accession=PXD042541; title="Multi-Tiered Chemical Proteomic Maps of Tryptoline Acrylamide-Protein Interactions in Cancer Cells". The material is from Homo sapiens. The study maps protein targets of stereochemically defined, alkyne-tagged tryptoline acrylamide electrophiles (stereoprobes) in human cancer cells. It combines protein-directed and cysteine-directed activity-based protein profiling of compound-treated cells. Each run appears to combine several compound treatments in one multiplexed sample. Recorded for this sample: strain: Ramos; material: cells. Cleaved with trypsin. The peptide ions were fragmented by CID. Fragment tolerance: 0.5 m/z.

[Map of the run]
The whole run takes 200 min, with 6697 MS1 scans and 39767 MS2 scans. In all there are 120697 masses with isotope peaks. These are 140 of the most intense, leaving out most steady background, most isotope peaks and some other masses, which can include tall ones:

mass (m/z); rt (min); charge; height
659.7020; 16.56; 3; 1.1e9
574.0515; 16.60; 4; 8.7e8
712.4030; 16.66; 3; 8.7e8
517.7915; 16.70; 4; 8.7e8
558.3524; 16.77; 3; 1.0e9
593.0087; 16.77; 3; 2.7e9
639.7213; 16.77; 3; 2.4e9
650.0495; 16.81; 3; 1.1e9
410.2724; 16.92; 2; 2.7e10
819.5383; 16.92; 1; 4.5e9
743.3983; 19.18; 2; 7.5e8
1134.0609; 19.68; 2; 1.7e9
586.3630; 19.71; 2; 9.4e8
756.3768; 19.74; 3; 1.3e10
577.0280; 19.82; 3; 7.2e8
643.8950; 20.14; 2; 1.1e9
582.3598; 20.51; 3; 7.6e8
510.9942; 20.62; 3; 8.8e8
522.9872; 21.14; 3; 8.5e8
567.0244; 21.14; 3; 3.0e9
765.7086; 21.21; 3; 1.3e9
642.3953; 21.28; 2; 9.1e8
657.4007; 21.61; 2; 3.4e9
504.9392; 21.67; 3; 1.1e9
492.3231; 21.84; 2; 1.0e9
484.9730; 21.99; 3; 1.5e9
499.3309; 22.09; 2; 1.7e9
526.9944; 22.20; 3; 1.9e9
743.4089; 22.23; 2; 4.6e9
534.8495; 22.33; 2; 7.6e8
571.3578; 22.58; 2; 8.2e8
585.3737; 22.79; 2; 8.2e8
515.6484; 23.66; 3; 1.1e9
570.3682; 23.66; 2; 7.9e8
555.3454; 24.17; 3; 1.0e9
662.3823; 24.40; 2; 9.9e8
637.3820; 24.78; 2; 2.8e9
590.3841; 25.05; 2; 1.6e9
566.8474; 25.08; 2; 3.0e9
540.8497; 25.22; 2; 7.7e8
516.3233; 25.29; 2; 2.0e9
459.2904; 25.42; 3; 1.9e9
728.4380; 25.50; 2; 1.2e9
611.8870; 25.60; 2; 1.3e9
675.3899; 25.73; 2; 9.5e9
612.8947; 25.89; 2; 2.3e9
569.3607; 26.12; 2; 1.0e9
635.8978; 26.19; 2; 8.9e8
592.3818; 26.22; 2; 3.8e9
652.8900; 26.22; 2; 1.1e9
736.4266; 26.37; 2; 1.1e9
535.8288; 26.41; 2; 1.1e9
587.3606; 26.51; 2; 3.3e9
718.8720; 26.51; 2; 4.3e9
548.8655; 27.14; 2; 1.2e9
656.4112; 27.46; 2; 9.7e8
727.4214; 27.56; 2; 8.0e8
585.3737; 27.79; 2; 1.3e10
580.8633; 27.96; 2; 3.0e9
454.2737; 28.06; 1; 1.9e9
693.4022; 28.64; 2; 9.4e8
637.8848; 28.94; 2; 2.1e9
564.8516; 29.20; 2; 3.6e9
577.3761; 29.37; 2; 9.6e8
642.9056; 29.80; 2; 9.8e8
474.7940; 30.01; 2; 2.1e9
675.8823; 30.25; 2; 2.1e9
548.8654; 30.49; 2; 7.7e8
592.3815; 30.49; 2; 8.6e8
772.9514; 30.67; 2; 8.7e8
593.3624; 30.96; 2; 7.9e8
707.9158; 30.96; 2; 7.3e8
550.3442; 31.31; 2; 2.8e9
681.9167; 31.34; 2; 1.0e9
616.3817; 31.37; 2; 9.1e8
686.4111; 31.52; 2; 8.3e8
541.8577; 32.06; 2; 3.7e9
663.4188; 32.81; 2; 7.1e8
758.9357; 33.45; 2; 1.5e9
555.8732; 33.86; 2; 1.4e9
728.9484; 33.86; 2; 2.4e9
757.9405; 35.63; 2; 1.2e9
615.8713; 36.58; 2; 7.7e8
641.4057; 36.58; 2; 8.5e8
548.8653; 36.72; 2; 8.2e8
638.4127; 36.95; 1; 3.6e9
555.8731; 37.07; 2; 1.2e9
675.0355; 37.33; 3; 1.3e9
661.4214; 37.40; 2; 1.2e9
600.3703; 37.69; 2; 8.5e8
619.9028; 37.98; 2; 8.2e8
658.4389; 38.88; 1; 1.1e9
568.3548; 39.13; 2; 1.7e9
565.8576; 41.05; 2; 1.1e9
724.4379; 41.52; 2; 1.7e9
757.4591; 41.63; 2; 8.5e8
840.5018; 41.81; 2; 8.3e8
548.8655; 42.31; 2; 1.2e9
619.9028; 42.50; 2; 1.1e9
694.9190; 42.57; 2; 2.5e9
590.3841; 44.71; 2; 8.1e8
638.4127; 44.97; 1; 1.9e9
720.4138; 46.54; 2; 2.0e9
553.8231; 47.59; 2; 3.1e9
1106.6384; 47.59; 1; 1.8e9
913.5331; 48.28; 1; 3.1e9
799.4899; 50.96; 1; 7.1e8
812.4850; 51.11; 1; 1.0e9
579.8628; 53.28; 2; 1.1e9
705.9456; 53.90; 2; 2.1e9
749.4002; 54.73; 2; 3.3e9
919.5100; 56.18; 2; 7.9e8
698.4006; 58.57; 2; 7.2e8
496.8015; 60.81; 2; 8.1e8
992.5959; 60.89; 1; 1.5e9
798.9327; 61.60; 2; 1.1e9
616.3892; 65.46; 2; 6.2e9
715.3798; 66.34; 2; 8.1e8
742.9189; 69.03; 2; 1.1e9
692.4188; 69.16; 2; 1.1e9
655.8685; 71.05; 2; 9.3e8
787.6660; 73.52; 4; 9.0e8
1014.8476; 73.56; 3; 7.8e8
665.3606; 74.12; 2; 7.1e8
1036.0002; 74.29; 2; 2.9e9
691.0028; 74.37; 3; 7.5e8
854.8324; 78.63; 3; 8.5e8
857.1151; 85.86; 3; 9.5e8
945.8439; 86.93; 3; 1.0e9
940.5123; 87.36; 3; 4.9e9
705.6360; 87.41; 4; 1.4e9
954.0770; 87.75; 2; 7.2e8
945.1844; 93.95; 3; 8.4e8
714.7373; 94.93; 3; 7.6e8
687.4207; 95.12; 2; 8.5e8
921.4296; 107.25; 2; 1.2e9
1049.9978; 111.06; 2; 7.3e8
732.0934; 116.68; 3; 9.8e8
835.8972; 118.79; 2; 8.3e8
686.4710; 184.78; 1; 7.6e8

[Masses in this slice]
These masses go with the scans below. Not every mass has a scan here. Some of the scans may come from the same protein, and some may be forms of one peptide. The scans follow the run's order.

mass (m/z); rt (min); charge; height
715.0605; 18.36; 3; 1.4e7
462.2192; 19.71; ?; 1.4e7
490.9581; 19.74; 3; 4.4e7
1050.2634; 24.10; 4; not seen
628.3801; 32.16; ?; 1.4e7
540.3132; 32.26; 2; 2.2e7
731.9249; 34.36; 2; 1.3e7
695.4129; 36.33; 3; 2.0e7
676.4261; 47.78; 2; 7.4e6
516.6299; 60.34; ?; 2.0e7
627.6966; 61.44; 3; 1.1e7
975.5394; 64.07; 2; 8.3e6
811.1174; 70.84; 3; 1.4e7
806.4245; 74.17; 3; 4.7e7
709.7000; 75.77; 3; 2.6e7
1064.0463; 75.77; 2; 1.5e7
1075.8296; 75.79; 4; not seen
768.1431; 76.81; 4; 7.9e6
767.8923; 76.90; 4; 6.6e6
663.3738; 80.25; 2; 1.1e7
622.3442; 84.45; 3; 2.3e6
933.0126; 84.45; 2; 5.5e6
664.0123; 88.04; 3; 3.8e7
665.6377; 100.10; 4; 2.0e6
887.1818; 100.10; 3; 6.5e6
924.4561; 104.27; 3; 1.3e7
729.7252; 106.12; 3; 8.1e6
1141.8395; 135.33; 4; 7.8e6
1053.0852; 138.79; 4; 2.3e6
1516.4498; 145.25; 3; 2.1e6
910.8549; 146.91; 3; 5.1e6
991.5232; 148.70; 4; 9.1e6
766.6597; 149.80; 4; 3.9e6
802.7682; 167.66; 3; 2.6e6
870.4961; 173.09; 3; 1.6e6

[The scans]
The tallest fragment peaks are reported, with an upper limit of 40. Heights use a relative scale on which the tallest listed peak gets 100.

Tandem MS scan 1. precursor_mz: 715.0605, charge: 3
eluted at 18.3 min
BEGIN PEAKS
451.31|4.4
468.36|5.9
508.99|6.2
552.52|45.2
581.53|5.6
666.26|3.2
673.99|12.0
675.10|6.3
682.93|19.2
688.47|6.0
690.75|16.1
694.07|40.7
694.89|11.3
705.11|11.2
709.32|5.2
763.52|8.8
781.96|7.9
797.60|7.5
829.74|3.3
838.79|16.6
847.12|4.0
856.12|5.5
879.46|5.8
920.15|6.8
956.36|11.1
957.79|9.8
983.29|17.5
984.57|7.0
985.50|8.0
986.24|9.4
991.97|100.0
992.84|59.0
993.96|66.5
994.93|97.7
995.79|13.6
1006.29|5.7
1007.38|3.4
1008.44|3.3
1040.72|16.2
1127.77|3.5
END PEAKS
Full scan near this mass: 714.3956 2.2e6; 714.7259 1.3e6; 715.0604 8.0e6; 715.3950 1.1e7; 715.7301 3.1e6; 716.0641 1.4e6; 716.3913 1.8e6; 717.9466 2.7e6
Peak annotations:
451.31 y1
468.36 b1
508.99 y6++
552.52 y7++
581.53 b2
673.99 y9++
690.75 b9++
709.32 precursor-H2O+++
763.52 y4
781.96 y11++
797.60 b4
829.74 y12-H2O++
838.79 y12++
847.12 b12++
1040.72 b6
1127.77 b7
First choice: (+304.21)-YISENESPRPSQK(+304.21) 99%

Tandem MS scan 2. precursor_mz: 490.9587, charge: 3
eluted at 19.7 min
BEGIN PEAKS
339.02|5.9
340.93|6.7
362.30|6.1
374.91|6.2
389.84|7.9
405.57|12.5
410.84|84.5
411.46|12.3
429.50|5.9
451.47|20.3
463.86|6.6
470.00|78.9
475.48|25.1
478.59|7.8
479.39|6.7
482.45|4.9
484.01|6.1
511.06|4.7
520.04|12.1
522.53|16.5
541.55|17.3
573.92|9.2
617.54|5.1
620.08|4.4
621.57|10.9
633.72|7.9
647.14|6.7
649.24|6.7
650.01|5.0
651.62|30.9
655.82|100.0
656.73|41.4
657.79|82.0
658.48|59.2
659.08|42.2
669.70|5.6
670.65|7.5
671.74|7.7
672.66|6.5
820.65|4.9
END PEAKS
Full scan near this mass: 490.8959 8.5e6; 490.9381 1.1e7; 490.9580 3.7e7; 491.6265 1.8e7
Peak annotations:
410.84 b4++
451.47 y1
475.48 b5++
511.06 b6++
522.53 y2
651.62 y3
820.65 b4
First choice: (+304.21)-RLMDEAK(+304.21) 95%

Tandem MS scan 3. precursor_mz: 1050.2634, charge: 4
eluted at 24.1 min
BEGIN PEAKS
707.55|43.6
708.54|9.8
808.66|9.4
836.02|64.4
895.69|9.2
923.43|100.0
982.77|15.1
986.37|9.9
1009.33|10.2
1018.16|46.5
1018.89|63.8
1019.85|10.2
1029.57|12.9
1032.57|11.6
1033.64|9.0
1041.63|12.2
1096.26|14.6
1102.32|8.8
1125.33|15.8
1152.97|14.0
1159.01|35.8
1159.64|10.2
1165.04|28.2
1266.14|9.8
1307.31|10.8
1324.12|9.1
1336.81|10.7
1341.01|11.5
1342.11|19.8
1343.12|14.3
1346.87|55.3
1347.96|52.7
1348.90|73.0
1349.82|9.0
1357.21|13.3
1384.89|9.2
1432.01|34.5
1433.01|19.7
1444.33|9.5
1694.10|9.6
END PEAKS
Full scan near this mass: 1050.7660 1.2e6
Peak annotations:
707.55 y6
708.54 y6 isotope
808.66 y7
836.02 b18+++
895.69 y8
923.43 b20+++
982.77 y9
1102.32 b26+++
1165.04 b28+++
1432.01 y14
1433.01 y14 isotope
1694.10 y16
First choice: (+304.21)-K(+304.21)LNSSSSSSSNSSNEREDFDSTSSSSSTPPLQPR 60%

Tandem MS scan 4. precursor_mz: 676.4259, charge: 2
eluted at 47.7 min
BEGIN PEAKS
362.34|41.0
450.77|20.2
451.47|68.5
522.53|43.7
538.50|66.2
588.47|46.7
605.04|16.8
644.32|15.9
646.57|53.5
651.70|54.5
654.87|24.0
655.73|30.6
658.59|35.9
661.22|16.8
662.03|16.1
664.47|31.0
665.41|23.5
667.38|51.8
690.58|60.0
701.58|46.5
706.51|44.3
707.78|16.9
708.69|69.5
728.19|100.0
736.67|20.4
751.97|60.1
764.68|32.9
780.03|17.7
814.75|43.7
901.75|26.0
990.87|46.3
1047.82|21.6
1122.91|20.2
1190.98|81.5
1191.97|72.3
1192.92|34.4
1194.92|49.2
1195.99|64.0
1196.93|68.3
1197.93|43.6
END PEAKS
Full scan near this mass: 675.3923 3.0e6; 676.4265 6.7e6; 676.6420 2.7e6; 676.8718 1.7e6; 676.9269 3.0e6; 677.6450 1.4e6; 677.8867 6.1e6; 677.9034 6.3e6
Peak annotations:
362.34 b1
451.47 y1
538.50 y2
588.47 b3
651.70 y3
667.38 precursor-H2O++
701.58 b4
764.68 y4
814.75 b5
901.75 b6
990.87 y6
First choice: (+304.21)-GPEIISK(+304.21) 95%

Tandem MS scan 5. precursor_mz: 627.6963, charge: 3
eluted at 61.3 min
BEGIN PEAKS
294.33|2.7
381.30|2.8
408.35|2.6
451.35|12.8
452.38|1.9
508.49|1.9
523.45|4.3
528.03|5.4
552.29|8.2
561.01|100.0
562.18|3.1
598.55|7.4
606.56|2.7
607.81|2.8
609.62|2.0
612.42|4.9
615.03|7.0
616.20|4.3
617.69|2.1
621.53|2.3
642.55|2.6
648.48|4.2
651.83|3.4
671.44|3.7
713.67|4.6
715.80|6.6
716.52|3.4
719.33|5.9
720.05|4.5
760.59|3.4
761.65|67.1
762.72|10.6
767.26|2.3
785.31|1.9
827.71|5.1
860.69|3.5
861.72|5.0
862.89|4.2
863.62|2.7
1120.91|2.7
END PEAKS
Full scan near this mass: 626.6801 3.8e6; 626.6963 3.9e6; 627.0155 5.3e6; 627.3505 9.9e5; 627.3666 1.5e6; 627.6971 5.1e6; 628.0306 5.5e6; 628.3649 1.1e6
Peak annotations:
451.35 y1
452.38 y1 isotope
528.03 b7++
552.29 y7-H2O++
561.01 y7++
598.55 y2
617.69 y8++
642.55 b9++
648.48 b3
713.67 y3
761.65 b4
762.72 b4 isotope
827.71 y4
1120.91 y7
First choice: (+304.21)-QSQIPPVNDFK(+304.21) 99%

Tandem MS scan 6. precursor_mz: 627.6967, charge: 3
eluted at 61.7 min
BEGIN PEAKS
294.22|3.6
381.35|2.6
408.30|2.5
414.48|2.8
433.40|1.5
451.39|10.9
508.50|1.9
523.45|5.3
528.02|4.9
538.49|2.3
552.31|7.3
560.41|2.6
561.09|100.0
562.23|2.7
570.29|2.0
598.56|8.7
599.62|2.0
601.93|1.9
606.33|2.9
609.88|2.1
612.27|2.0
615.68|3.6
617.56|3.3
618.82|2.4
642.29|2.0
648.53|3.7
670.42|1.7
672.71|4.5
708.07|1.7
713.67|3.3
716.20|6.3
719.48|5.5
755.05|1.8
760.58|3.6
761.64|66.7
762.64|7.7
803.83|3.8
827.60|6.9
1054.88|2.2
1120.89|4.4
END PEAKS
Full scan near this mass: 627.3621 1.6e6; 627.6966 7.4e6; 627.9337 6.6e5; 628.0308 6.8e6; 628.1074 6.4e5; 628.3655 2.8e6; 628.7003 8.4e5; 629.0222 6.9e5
Same precursor as scan 5 and at about the same time. The peaks in common include that scan's b7++, y1, y2, y3, y4, y7, y7++ and y8++.
Peak annotations:
414.48 y4++
451.39 y1
528.02 b7++
561.09 y7++
598.56 y2
599.62 y2 isotope
617.56 y8++
648.53 b3
713.67 y3
761.64 b4
762.64 b4 isotope
827.60 y4
1054.88 b7
1120.89 y7
First choice: (+304.21)-QSQIPPVNDFK(+304.21) 99%

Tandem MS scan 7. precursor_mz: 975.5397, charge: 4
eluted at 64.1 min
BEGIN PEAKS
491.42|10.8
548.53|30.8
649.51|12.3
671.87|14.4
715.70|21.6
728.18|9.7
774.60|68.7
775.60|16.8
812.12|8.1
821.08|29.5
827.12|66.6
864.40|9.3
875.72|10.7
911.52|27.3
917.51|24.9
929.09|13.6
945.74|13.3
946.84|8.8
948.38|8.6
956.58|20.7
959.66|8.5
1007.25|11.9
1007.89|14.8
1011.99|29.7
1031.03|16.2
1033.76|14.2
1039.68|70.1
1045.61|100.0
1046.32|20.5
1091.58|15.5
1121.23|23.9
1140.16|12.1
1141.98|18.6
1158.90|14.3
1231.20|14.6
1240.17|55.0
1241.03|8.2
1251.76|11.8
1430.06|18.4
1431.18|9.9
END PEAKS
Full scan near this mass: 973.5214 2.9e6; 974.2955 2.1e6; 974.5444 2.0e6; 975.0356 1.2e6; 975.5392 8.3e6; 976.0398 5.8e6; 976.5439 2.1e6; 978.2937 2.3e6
Peak annotations: no ion series assigned
First choice: no reliable match

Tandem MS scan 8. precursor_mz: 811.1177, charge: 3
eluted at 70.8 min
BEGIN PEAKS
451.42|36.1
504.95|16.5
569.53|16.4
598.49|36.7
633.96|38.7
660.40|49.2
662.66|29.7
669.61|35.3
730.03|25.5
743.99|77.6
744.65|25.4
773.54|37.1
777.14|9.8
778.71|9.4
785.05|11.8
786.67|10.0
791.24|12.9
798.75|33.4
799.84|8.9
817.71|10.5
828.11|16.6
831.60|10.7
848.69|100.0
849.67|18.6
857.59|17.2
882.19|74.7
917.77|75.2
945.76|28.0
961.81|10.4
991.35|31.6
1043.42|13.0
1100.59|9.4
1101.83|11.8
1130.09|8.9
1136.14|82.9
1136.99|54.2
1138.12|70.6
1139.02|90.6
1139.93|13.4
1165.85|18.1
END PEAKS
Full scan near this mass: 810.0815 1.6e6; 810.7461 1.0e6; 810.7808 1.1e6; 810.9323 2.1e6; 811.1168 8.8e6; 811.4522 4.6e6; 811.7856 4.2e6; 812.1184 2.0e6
Peak annotations:
451.42 y1
504.95 b4++
569.53 b5++
598.49 y2
633.96 b6++
662.66 b7++
669.61 y3
743.99 b8++
777.14 y10++
798.75 y4
799.84 y4 isotope
817.71 b9++
882.19 b10++
917.77 b11++
945.76 y5
991.35 b12++
1165.85 y7
First choice: (+304.21)-AK(+304.21)AEEEGYFEAFK(+304.21) 99%

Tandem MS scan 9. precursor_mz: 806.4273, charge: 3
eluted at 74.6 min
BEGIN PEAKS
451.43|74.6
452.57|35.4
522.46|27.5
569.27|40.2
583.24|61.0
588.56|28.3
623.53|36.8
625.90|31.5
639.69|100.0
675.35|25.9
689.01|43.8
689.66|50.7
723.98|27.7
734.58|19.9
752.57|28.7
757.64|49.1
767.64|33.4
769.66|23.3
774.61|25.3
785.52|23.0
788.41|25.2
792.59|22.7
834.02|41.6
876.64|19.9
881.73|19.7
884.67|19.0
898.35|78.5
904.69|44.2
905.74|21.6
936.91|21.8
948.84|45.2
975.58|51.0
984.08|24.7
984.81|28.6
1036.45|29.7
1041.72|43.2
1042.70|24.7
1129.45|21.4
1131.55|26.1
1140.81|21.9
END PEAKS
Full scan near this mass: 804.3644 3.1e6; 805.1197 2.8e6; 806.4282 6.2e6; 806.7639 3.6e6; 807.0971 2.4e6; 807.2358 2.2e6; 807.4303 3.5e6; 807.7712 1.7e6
Peak annotations:
451.43 y1
522.46 y2
583.24 b7++
623.53 y3
639.69 b8++
689.01 b9++
734.58 y4-H2O
752.57 y4
757.64 y10++
767.64 b4
876.64 a5
881.73 y5
898.35 b12++
904.69 b5
905.74 b5 isotope
948.84 b13++
1041.72 y6
1042.70 y6 isotope
1140.81 y7
First choice: (+304.21)-FLSDHPYLVC(+57.02)EETAK(+304.21) 99%

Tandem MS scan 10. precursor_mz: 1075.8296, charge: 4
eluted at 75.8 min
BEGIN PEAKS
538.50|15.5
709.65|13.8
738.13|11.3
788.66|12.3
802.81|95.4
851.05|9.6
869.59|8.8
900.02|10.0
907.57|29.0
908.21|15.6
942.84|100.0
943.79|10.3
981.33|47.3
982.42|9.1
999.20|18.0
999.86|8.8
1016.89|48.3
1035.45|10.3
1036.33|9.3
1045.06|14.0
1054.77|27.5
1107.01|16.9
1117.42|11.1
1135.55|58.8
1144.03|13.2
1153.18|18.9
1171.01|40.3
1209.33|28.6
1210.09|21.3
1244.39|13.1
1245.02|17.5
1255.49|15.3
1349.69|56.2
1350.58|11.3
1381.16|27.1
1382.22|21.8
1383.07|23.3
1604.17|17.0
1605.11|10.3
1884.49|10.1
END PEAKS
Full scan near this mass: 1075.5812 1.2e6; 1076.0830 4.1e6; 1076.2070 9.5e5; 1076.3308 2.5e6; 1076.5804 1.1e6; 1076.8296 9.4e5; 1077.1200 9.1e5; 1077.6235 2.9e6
Peak annotations:
538.50 y2
709.65 b7++
738.13 b8++ or y15+++
802.81 b9++
851.05 b10++
869.59 y5
900.02 y20+++
907.57 b11++
942.84 y21+++ or y11++
981.33 b12++
999.20 y12++ or y23-H2O+++
1016.89 b13++
1045.06 b14++
1107.01 y15++ or b23+++
1117.42 b16++
1135.55 y16++
1171.01 y17++
1209.33 b18++
1244.39 y18++
1349.69 y20++
First choice: (+304.21)-TK(+304.21)EYASEGEPLFAGGSAIPK(+304.21)EENLSEDSK(+304.21) 99%

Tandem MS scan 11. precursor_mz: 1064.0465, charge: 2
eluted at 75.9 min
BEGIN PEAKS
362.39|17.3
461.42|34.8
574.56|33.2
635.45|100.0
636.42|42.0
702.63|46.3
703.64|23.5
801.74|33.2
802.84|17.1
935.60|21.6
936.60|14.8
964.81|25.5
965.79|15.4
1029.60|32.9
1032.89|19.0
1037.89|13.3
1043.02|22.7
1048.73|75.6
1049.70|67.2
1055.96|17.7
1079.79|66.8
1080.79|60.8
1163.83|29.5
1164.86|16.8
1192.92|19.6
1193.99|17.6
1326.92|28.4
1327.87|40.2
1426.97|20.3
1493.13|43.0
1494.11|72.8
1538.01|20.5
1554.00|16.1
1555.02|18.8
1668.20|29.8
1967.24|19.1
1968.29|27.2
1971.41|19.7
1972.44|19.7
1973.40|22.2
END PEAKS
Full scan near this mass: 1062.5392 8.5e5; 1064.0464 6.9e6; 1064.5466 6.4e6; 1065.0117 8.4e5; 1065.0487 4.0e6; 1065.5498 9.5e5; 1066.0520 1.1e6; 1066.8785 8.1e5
Peak annotations:
362.39 b1
461.42 b2
574.56 b3
635.45 y6
636.42 y6 isotope
702.63 b4
703.64 b4 isotope
801.74 b5
802.84 b5 isotope
935.60 y9
936.60 y9 isotope
964.81 b6
965.79 b6 isotope
1048.73 y10
1079.79 b7
1163.83 y11
1164.86 y11 isotope
1192.92 b8
1193.99 b8 isotope
1326.92 y12
1493.13 b11
1554.00 y14
1555.02 y14 isotope
First choice: (+304.21)-GVIQVYDLGQDGQGMSR 99%

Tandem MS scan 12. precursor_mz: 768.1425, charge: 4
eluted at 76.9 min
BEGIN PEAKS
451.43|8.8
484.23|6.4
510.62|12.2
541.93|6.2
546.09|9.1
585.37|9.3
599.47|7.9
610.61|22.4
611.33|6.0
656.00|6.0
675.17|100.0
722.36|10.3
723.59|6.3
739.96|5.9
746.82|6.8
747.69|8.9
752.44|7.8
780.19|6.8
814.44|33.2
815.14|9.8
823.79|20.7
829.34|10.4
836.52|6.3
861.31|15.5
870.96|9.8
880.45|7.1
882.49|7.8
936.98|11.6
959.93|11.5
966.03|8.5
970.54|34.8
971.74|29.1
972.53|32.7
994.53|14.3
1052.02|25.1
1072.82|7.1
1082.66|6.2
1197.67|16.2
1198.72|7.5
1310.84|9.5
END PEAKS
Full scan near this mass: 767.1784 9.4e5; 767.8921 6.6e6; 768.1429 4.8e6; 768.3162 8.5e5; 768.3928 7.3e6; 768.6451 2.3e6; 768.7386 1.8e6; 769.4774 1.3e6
Peak annotations:
484.23 y7++
510.62 b5++
541.93 y8++
546.09 b6++
585.37 y4
599.47 y9++
610.61 b7++
656.00 y10++
675.17 b8++
722.36 y5
780.19 b10++
814.44 b11-H2O++
823.79 b11++ or a3
836.52 y6
861.31 y14++
880.45 b12++
882.49 b19+++
994.53 b14++
1052.02 b15++
1072.82 b6-H2O
1082.66 y8
1197.67 y9
1198.72 y9 isotope
1310.84 y10
First choice: (+304.21)-GK(+304.21)GPAAEEPLSLLDDMNHC(+57.02)YSR picked at isotope +1 99%

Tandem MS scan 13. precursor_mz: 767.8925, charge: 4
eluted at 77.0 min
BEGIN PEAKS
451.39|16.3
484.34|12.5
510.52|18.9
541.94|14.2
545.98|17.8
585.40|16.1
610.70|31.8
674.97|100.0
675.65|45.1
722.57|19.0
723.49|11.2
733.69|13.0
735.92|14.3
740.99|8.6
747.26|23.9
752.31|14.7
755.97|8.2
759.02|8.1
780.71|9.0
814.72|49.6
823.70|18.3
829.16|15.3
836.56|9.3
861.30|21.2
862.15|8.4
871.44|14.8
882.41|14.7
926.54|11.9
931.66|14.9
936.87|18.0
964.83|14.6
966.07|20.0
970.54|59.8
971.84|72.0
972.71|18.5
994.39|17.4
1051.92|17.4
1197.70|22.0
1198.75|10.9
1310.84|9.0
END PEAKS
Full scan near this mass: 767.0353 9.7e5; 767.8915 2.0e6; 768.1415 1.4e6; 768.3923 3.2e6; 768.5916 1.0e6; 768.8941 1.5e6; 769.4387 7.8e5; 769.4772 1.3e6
Peak annotations:
510.52 b5++
541.94 y8++
545.98 b6++
585.40 y4
610.70 b7++
674.97 b8++
722.57 y5
723.49 y5 isotope
755.97 y12++
814.72 b11-H2O++
823.70 b11++ or a3
829.16 b18+++
836.56 y6
861.30 y14++
871.44 b12-H2O++
936.87 b13++ or b20+++
994.39 b14++
1051.92 b15++
1197.70 y9
1198.75 y9 isotope
1310.84 y10
First choice: (+304.21)-GK(+304.21)GPAAEEPLSLLDDMNHC(+57.02)YSR 99%

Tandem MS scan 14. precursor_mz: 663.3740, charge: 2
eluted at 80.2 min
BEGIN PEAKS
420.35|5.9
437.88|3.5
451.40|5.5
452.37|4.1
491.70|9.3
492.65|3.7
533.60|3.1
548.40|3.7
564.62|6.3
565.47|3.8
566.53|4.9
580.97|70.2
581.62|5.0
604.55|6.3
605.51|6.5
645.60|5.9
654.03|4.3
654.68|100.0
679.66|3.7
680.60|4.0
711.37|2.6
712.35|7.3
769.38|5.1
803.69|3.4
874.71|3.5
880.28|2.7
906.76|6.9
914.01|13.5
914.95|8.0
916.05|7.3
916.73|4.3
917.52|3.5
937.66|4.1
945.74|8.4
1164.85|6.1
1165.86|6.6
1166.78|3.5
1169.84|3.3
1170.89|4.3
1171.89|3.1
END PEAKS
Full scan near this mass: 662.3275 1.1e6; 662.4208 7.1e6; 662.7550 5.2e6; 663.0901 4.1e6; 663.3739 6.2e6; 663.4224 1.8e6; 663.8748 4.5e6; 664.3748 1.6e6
Peak annotations:
420.35 b1
533.60 b2
654.68 precursor-H2O++
680.60 b3
906.76 y7
937.66 b5
First choice: (+304.21)-DLFQELTR 25%

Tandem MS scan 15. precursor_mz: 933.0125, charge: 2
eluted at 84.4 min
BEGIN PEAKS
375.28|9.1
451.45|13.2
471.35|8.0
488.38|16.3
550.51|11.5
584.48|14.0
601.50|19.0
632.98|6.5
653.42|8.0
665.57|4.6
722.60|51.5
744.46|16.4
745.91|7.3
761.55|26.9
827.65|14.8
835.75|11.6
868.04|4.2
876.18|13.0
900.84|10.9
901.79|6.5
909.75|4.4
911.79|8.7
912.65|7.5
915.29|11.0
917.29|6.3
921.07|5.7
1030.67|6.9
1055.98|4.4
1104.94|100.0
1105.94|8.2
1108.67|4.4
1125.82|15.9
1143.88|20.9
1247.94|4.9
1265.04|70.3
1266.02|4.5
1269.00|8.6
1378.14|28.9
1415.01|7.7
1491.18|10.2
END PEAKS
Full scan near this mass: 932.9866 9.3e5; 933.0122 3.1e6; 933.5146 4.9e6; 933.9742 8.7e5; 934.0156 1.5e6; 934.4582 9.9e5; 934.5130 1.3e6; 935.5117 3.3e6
Peak annotations:
375.28 b3
451.45 y1
471.35 b4-NH3
488.38 b4
550.51 y2
584.48 b5-NH3
601.50 b5
632.98 y9++
665.57 y3
722.60 y4
744.46 b6-NH3
761.55 b6
827.65 y12++
835.75 y5
876.18 y13++
911.79 b8-H2O
1030.67 b9
1104.94 y8
1105.94 y8 isotope
1125.82 b10-H2O
1143.88 b10
1247.94 y9-NH3
1265.04 y9
1266.02 y9 isotope
1378.14 y10
1415.01 b13
1491.18 y11
First choice: NPYLIC(+57.02)PATIGDVK(+304.21) 99%

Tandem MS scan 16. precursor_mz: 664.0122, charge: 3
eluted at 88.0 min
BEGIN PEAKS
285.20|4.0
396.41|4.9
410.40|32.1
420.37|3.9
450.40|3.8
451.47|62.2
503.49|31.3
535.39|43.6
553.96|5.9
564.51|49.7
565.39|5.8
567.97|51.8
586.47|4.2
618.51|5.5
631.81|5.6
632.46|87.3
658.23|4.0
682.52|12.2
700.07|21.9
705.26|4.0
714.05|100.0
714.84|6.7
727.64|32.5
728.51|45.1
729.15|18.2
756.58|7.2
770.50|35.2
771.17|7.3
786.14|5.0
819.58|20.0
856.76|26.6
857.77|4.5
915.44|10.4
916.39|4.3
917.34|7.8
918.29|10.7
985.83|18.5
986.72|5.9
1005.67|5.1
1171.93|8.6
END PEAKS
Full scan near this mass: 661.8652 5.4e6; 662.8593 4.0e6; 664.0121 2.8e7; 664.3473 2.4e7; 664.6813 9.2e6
Peak annotations:
410.40 b4++
420.37 b1
451.47 y1
503.49 b5++
535.39 b2
564.51 y2
565.39 y2 isotope
567.97 b6++
586.47 y6++
632.46 b7++
658.23 precursor-H2O+++
682.52 b3
714.05 b8++
727.64 y3
728.51 y8++
770.50 b9++
786.14 y9++
819.58 b4
856.76 y4
857.77 y4 isotope
985.83 y5
986.72 y5 isotope
1005.67 b5
1171.93 y6
First choice: (+304.21)-DDFHWEEYLK(+304.21) 99%

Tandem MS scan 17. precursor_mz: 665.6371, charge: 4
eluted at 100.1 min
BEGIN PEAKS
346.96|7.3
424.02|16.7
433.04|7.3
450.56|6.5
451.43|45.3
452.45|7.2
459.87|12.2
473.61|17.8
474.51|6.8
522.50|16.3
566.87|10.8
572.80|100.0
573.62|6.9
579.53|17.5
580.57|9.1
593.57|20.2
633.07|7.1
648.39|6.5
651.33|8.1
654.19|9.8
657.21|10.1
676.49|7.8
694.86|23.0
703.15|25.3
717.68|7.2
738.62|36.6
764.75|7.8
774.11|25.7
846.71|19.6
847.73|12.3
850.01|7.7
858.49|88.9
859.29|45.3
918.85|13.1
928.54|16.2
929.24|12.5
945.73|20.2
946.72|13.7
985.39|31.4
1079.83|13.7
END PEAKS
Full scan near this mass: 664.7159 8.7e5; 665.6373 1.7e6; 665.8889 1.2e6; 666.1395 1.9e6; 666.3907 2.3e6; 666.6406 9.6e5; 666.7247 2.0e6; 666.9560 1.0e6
Peak annotations:
346.96 y3++
424.02 b5++
451.43 y1
452.45 y1 isotope
473.61 b6++
572.80 y12+++
579.53 y2
648.39 a3
676.49 b3
846.71 b5
847.73 b5 isotope
858.49 y12++
945.73 b6
946.72 b6 isotope
First choice: (+304.21)-EIEIGVPNAQDRLDILQK(+304.21) 90%

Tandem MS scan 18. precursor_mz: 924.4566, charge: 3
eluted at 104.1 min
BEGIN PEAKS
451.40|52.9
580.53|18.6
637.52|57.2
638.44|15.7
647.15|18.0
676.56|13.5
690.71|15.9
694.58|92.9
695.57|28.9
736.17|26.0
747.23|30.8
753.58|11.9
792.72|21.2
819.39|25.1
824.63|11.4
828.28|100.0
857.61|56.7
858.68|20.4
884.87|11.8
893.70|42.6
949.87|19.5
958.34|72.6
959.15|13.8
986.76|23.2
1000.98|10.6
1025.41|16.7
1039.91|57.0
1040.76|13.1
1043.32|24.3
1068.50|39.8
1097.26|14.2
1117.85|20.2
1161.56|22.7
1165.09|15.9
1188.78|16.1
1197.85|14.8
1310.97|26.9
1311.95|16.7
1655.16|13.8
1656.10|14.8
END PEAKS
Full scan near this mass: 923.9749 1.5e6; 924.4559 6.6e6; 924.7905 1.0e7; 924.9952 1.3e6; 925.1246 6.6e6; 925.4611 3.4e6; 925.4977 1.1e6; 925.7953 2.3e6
Peak annotations:
451.40 y1
580.53 y2
637.52 y3
638.44 y3 isotope
647.15 b10-H2O++
676.56 y4-H2O
694.58 y4
695.57 y4 isotope
736.17 b11++
753.58 b4
792.72 b12++
824.63 b5
828.28 b13++
857.61 y5
858.68 y5 isotope
884.87 b14-H2O++
893.70 b14++
958.34 b15++
986.76 y6
1039.91 b16++
1117.85 y7
1188.78 y8
1197.85 b9
First choice: (+304.21)-AFTEANDGSLC(+57.02)LAMEYGGEK(+304.21) 99%

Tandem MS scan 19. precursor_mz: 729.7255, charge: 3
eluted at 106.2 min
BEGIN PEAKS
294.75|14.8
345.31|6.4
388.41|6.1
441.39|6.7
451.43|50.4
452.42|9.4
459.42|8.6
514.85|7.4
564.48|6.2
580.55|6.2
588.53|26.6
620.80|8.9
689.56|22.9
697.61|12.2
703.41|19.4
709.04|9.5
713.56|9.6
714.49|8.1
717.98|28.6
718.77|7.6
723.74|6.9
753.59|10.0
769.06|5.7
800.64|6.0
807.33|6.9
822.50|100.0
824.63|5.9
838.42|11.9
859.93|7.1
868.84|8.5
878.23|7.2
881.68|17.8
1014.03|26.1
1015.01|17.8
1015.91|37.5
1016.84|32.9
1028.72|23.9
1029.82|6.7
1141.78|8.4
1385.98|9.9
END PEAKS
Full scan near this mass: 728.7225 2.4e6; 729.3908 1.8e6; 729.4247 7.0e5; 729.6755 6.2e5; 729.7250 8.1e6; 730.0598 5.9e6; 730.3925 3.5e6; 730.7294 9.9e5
Peak annotations:
345.31 y3++
441.39 b6++
451.43 y1
452.42 y1 isotope
459.42 y5++
514.85 b7++
580.55 y7++
588.53 y2
689.56 y3
709.04 y10-H2O++
717.98 y10++
753.59 b4
800.64 b12++
824.63 b5
881.68 b6
1028.72 b7
1141.78 b8
1385.98 b10
First choice: (+304.21)-GEFDAGFIEDLTHK(+304.21) 99%

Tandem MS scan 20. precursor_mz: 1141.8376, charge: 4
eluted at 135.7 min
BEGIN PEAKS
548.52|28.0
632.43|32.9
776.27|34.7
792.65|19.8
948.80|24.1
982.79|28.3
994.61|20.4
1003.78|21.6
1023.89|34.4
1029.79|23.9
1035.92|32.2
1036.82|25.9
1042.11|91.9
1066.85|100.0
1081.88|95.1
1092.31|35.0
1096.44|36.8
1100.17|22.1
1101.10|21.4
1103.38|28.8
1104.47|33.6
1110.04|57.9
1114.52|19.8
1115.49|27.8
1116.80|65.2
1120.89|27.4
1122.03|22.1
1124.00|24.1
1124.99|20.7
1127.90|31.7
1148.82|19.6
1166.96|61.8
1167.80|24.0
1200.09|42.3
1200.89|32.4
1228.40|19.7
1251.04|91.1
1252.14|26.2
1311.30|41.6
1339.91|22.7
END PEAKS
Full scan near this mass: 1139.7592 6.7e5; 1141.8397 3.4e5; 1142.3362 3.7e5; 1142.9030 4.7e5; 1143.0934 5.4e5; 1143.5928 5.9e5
Peak annotations:
548.52 y2
776.27 y8++
792.65 b4
948.80 b6
1023.89 b16-H2O++
1029.79 y12++
1035.92 b7
1036.82 b7 isotope
1148.82 b8
1166.96 y4
1167.80 y4 isotope
1251.04 y16++
First choice: (+304.21)-IC(+57.02)DVGVSLPLDENM(+15.99)TVTDPEAC(+57.02)YIGTEPWK(+304.21)PK(+304.21) picked at isotope +1 55%; or (+304.21)-IC(+57.02)DVGVSLPLDEN(+0.98)M(+15.99)TVTDPEAC(+57.02)YIGTEPWK(+304.21)PK(+304.21) 10%

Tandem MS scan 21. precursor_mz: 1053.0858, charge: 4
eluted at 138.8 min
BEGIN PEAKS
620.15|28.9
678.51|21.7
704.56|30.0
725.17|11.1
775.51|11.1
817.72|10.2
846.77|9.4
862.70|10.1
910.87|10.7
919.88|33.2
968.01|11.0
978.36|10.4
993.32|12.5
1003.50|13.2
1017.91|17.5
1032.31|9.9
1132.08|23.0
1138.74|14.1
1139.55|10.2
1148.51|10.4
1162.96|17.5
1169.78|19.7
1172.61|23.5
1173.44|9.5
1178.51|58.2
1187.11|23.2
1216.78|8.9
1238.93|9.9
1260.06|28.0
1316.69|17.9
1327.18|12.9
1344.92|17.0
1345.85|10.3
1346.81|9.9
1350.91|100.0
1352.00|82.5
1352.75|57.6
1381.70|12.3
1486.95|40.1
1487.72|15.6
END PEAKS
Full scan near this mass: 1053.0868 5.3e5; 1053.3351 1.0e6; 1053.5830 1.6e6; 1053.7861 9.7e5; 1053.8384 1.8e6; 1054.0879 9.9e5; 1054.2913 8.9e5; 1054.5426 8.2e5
Peak annotations:
620.15 b5++
678.51 b3
704.56 y6
725.17 b7++
775.51 b8++
846.77 y12++
862.70 b10++
919.88 b11++
968.01 b12++ or y14++
1017.91 b13++
1032.31 y15++
1260.06 b17++
1316.69 b18++ or b27+++
1381.70 y22++
First choice: (+304.21)-EEDQK(+304.21)PLTSSNPVLELELAEEK(+304.21)LPMTLSR 99%

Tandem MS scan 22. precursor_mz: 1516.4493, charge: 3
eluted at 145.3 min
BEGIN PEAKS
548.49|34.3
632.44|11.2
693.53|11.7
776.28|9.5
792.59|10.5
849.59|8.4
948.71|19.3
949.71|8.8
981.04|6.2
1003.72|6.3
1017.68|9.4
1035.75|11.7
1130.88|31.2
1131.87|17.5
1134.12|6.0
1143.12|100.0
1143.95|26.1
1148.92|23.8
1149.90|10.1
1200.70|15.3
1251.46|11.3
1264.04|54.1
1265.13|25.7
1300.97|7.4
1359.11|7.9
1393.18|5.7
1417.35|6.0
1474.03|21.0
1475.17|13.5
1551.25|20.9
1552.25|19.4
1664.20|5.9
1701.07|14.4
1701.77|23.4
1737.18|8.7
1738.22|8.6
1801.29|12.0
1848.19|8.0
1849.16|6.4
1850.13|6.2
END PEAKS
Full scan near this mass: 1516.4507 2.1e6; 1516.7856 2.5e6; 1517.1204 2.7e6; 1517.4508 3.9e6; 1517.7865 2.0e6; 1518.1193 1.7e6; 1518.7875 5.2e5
Peak annotations:
548.49 y2
693.53 b3
776.28 y8++
792.59 b4
849.59 b5
948.71 b6
949.71 b6 isotope
981.04 y3
1017.68 b7-H2O
1035.75 b7
1130.88 b8-H2O
1131.87 b8-H2O isotope
1134.12 y24+++
1143.12 y14++
1148.92 y4-H2O or b8
1264.04 y5
1265.13 y5 isotope
1359.11 b10
1393.18 y6
1474.03 b11
1475.17 b11 isotope
1551.25 y8
1552.25 y8 isotope
1664.20 y9
1848.19 b14
1849.16 b14 isotope
First choice: (+304.21)-IC(+57.02)DVGVSLPLDENMTVTDPEAC(+57.02)YIGTEPWK(+304.21)PK(+304.21) 99%

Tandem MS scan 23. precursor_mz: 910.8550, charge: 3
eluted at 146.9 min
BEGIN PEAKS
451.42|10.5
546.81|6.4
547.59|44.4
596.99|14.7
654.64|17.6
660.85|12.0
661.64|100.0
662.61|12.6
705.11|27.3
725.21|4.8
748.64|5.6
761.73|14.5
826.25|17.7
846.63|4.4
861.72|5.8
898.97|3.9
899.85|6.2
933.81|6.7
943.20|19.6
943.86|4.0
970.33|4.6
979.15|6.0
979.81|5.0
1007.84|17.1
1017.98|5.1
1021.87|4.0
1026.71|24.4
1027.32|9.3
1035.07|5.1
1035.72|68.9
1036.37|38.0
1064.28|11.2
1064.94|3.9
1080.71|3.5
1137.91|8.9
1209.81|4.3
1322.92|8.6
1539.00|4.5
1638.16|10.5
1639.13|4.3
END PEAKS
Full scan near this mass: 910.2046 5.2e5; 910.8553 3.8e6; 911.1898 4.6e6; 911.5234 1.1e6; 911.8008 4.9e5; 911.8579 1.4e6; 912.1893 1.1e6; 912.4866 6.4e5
Peak annotations:
451.42 y1
547.59 y4++ or y2-NH3
654.64 y6++
661.64 y3
662.61 y3 isotope
705.11 y7++
826.25 y9++
846.63 b7
899.85 y10++
933.81 b8
943.20 y11++
1007.84 y12++
1026.71 b15-H2O++
1035.72 b15++
1064.28 y13++
1080.71 b9
1137.91 y14++
1209.81 b10
1322.92 b11
1539.00 b13
1638.16 b14
1639.13 b14 isotope
First choice: LDDLFLESFEITDVK(+304.21)PLK(+304.21) 99%

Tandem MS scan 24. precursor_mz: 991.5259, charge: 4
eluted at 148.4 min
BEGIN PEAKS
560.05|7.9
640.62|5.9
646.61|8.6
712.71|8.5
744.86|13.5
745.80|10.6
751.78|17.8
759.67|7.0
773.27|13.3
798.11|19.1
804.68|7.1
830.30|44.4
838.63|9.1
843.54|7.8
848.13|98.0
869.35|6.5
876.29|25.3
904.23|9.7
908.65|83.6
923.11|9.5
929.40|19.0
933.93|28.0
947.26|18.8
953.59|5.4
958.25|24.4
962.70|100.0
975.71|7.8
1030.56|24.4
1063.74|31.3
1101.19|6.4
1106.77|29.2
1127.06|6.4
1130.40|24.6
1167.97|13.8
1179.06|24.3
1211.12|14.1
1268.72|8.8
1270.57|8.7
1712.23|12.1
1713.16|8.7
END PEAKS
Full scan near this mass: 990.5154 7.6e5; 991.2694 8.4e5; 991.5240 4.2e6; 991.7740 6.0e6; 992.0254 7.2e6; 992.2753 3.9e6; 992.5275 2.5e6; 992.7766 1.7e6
Peak annotations:
646.61 b3
751.78 y18+++
759.67 b4
804.68 y15++
947.26 b20+++
958.25 y23+++
975.71 b6-H2O
1030.56 b22+++
1063.74 b23+++
1106.77 y27+++
1127.06 y18++
1167.97 b26+++
1179.06 b15++
First choice: (+304.21)-VIELFSVC(+57.02)TNEDPK(+304.21)DRPSAAHIVEALETDV 90%

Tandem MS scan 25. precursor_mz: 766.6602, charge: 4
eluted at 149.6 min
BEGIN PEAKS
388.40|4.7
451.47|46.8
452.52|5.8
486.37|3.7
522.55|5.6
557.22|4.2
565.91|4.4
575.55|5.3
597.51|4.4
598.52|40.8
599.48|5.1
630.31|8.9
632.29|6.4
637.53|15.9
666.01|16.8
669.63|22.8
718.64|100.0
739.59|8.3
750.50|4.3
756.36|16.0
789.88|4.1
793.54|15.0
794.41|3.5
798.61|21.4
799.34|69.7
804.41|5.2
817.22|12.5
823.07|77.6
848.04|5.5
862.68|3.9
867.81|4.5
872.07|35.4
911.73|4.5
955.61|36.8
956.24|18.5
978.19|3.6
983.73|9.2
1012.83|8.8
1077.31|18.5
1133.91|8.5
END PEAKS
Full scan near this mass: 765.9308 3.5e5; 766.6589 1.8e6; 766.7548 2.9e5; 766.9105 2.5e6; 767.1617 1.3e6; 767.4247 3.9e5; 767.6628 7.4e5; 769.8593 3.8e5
Peak annotations:
451.47 y1
452.52 y1 isotope
598.52 y2
599.48 y2 isotope
666.01 b9++
669.63 y3
739.59 b10++
798.61 y4
867.81 y9++
911.73 y5
955.61 b11++
983.73 b6
1012.83 b12++
1077.31 b13++
1133.91 b14++
First choice: (+304.21)-AEEEGYFEAFK(+304.21)NELEAFK(+304.21) 99%

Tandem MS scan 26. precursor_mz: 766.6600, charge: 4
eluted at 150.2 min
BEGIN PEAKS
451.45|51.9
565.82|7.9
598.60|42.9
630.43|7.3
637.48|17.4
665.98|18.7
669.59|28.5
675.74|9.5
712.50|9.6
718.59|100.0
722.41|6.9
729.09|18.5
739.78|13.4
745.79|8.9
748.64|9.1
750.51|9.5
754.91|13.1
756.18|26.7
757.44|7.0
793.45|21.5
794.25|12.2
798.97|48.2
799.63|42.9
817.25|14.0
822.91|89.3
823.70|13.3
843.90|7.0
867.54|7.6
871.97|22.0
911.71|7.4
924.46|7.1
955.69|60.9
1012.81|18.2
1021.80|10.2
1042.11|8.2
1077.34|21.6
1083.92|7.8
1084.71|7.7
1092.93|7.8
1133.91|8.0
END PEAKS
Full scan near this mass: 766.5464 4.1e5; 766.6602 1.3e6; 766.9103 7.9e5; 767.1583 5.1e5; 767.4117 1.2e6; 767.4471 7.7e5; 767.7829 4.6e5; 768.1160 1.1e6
Same precursor as scan 25. Recurring here: scan 25's b12++, b13++, b14++, y1, y2, y3, y5 and y9++.
Peak annotations:
451.45 y1
598.60 y2
630.43 b8++
665.98 b9++
669.59 y3
739.78 b10++
867.54 y9++
911.71 y5
955.69 b11++
1012.81 b12++
1077.34 b13++
1133.91 b14++
First choice: (+304.21)-AEEEGYFEAFK(+304.21)NELEAFK(+304.21) 99%

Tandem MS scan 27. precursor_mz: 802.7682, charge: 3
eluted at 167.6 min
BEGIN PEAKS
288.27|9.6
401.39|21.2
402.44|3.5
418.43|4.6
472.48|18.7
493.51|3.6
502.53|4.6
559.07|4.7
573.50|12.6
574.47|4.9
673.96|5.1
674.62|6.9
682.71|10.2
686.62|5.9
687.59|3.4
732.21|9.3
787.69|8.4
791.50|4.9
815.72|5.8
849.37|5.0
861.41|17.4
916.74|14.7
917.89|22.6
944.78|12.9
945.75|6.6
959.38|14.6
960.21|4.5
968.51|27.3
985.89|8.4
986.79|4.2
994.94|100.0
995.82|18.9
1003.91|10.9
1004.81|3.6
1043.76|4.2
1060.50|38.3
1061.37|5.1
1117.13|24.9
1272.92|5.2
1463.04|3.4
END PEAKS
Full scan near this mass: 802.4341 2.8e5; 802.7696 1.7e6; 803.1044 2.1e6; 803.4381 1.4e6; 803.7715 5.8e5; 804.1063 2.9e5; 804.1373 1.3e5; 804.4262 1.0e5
Peak annotations:
288.27 y2
401.39 y3
402.44 y3 isotope
418.43 b1
472.48 y4
502.53 b7++
573.50 y5
574.47 y5 isotope
674.62 b4
682.71 b10++
686.62 y6
687.59 y6 isotope
732.21 b11++
787.69 b5
815.72 y7
861.41 b13++
916.74 b6
917.89 b14++
944.78 y8
945.75 y8 isotope
959.38 b15-H2O++ or y17++
994.94 y18++ or b16-H2O++
1003.91 b16++
1043.76 y9
1060.50 b17++
1272.92 y11
1463.04 b11
First choice: (+304.21)-LAGQLESMNDVEELTALLR 99%

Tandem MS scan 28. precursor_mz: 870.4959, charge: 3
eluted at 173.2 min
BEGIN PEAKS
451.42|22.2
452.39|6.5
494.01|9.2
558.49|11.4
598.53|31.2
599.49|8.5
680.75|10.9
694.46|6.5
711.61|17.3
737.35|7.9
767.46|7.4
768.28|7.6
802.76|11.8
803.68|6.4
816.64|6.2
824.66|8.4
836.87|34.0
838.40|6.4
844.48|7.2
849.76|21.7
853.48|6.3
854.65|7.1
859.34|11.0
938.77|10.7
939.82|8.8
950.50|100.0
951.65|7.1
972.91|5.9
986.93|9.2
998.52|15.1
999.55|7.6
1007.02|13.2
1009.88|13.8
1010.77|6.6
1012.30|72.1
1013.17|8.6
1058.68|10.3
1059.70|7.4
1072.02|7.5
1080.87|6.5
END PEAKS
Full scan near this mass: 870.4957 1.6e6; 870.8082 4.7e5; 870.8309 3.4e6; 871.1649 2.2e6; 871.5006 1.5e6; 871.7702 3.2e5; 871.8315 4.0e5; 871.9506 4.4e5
Peak annotations:
451.42 y1
452.39 y1 isotope
494.01 b7++
558.49 b3-H2O or b8++
598.53 y2
599.49 y2 isotope
680.75 b10++
711.61 y3
802.76 b5
824.66 y4
836.87 b13++
938.77 y5
950.50 b15++
986.93 b7
1007.02 b16++
1009.88 y6
1010.77 y6 isotope
First choice: (+304.21)-EAALLALEEDIQANLIM(+15.99)K(+304.21) 90%

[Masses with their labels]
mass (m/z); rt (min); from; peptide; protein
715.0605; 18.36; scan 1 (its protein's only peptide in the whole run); (+304.21)-YISENESPRPSQK(+304.21); USP1 (rests on one peptide)
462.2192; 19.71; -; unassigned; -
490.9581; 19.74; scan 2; (+304.21)-RLMDEAK(+304.21); PBK
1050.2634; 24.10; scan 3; (+304.21)-K(+304.21)LNSSSSSSSNSSNEREDFDSTSSSSSTPPLQPR (uncertain); CUL4B, if the peptide is right
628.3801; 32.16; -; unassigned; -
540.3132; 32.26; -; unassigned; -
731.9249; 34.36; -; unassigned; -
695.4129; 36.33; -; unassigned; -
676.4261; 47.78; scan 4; (+304.21)-GPEIISK(+304.21); AFG2A (or a close relative)
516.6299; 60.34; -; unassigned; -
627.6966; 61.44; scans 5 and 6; (+304.21)-QSQIPPVNDFK(+304.21); SCML2
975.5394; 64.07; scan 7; unassigned; -
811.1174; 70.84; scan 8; (+304.21)-AK(+304.21)AEEEGYFEAFK(+304.21); CDC37L1
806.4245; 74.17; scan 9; (+304.21)-FLSDHPYLVC(+57.02)EETAK(+304.21); CDC37L1
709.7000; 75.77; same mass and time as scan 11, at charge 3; (+304.21)-GVIQVYDLGQDGQGMSR; NUP155
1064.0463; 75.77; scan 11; (+304.21)-GVIQVYDLGQDGQGMSR; NUP155
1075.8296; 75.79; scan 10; (+304.21)-TK(+304.21)EYASEGEPLFAGGSAIPK(+304.21)EENLSEDSK(+304.21); SCML2
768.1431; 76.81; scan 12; (+304.21)-GK(+304.21)GPAAEEPLSLLDDMNHC(+57.02)YSR picked at isotope +1; ID3
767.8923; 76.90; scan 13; (+304.21)-GK(+304.21)GPAAEEPLSLLDDMNHC(+57.02)YSR; ID3
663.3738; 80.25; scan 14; (+304.21)-DLFQELTR (only a guess); GRK6, if the peptide is right
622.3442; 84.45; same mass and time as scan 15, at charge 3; NPYLIC(+57.02)PATIGDVK(+304.21); SCML2
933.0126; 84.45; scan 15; NPYLIC(+57.02)PATIGDVK(+304.21); SCML2
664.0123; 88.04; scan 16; (+304.21)-DDFHWEEYLK(+304.21); SCML2
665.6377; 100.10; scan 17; (+304.21)-EIEIGVPNAQDRLDILQK(+304.21); AFG2A
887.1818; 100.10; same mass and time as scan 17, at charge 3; (+304.21)-EIEIGVPNAQDRLDILQK(+304.21); AFG2A
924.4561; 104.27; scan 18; (+304.21)-AFTEANDGSLC(+57.02)LAMEYGGEK(+304.21); PBK
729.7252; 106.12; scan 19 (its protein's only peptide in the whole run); (+304.21)-GEFDAGFIEDLTHK(+304.21); CCDC61 (rests on one peptide)
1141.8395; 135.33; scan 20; (+304.21)-IC(+57.02)DVGVSLPLDENM(+15.99)TVTDPEAC(+57.02)YIGTEPWK(+304.21)PK(+304.21) picked at isotope +1 (uncertain); PBK, if the peptide is right
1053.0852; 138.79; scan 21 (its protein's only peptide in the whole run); (+304.21)-EEDQK(+304.21)PLTSSNPVLELELAEEK(+304.21)LPMTLSR; PRPF18 (rests on one peptide)
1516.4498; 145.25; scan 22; (+304.21)-IC(+57.02)DVGVSLPLDENMTVTDPEAC(+57.02)YIGTEPWK(+304.21)PK(+304.21); PBK
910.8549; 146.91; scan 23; LDDLFLESFEITDVK(+304.21)PLK(+304.21); PNO1
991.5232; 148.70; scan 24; (+304.21)-VIELFSVC(+57.02)TNEDPK(+304.21)DRPSAAHIVEALETDV; PBK
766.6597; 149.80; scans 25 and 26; (+304.21)-AEEEGYFEAFK(+304.21)NELEAFK(+304.21); CDC37L1
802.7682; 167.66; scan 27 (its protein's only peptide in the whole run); (+304.21)-LAGQLESMNDVEELTALLR; SMTN (rests on one peptide)
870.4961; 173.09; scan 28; (+304.21)-EAALLALEEDIQANLIM(+15.99)K(+304.21); AFG2A

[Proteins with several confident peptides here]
- Scans 2, 18, 22 and 24: 4 peptides of Lymphokine-activated killer T-cell-originated protein kinase (PBK, Q96KB5). These scans cover residues 81-87, 102-121, 184-215 and 293-322 of its 322 residues. Scan 20 may belong here too.
- Scans 4, 17 and 28: 3 peptides of ATPase family gene 2 protein homolog A (AFG2A, Q8NB90). These scans cover residues 420-426, 518-535 and 842-859 of its 893 residues. 1 of the peptides could also come from a close relative.
- Scans 5, 6, 10, 15 and 16: 4 peptides of Sex comb on midleg-like protein 2 (SCML2, Q9UQR0). These scans cover residues 31-40, 54-64, 185-198 and 517-545 of its 700 residues.
- Scans 8, 9, 25 and 26: 3 peptides of Hsp90 co-chaperone Cdc37-like 1 (CDC37L1, Q7L3B6). These scans cover residues 181-195 and 248-267 of its 337 residues.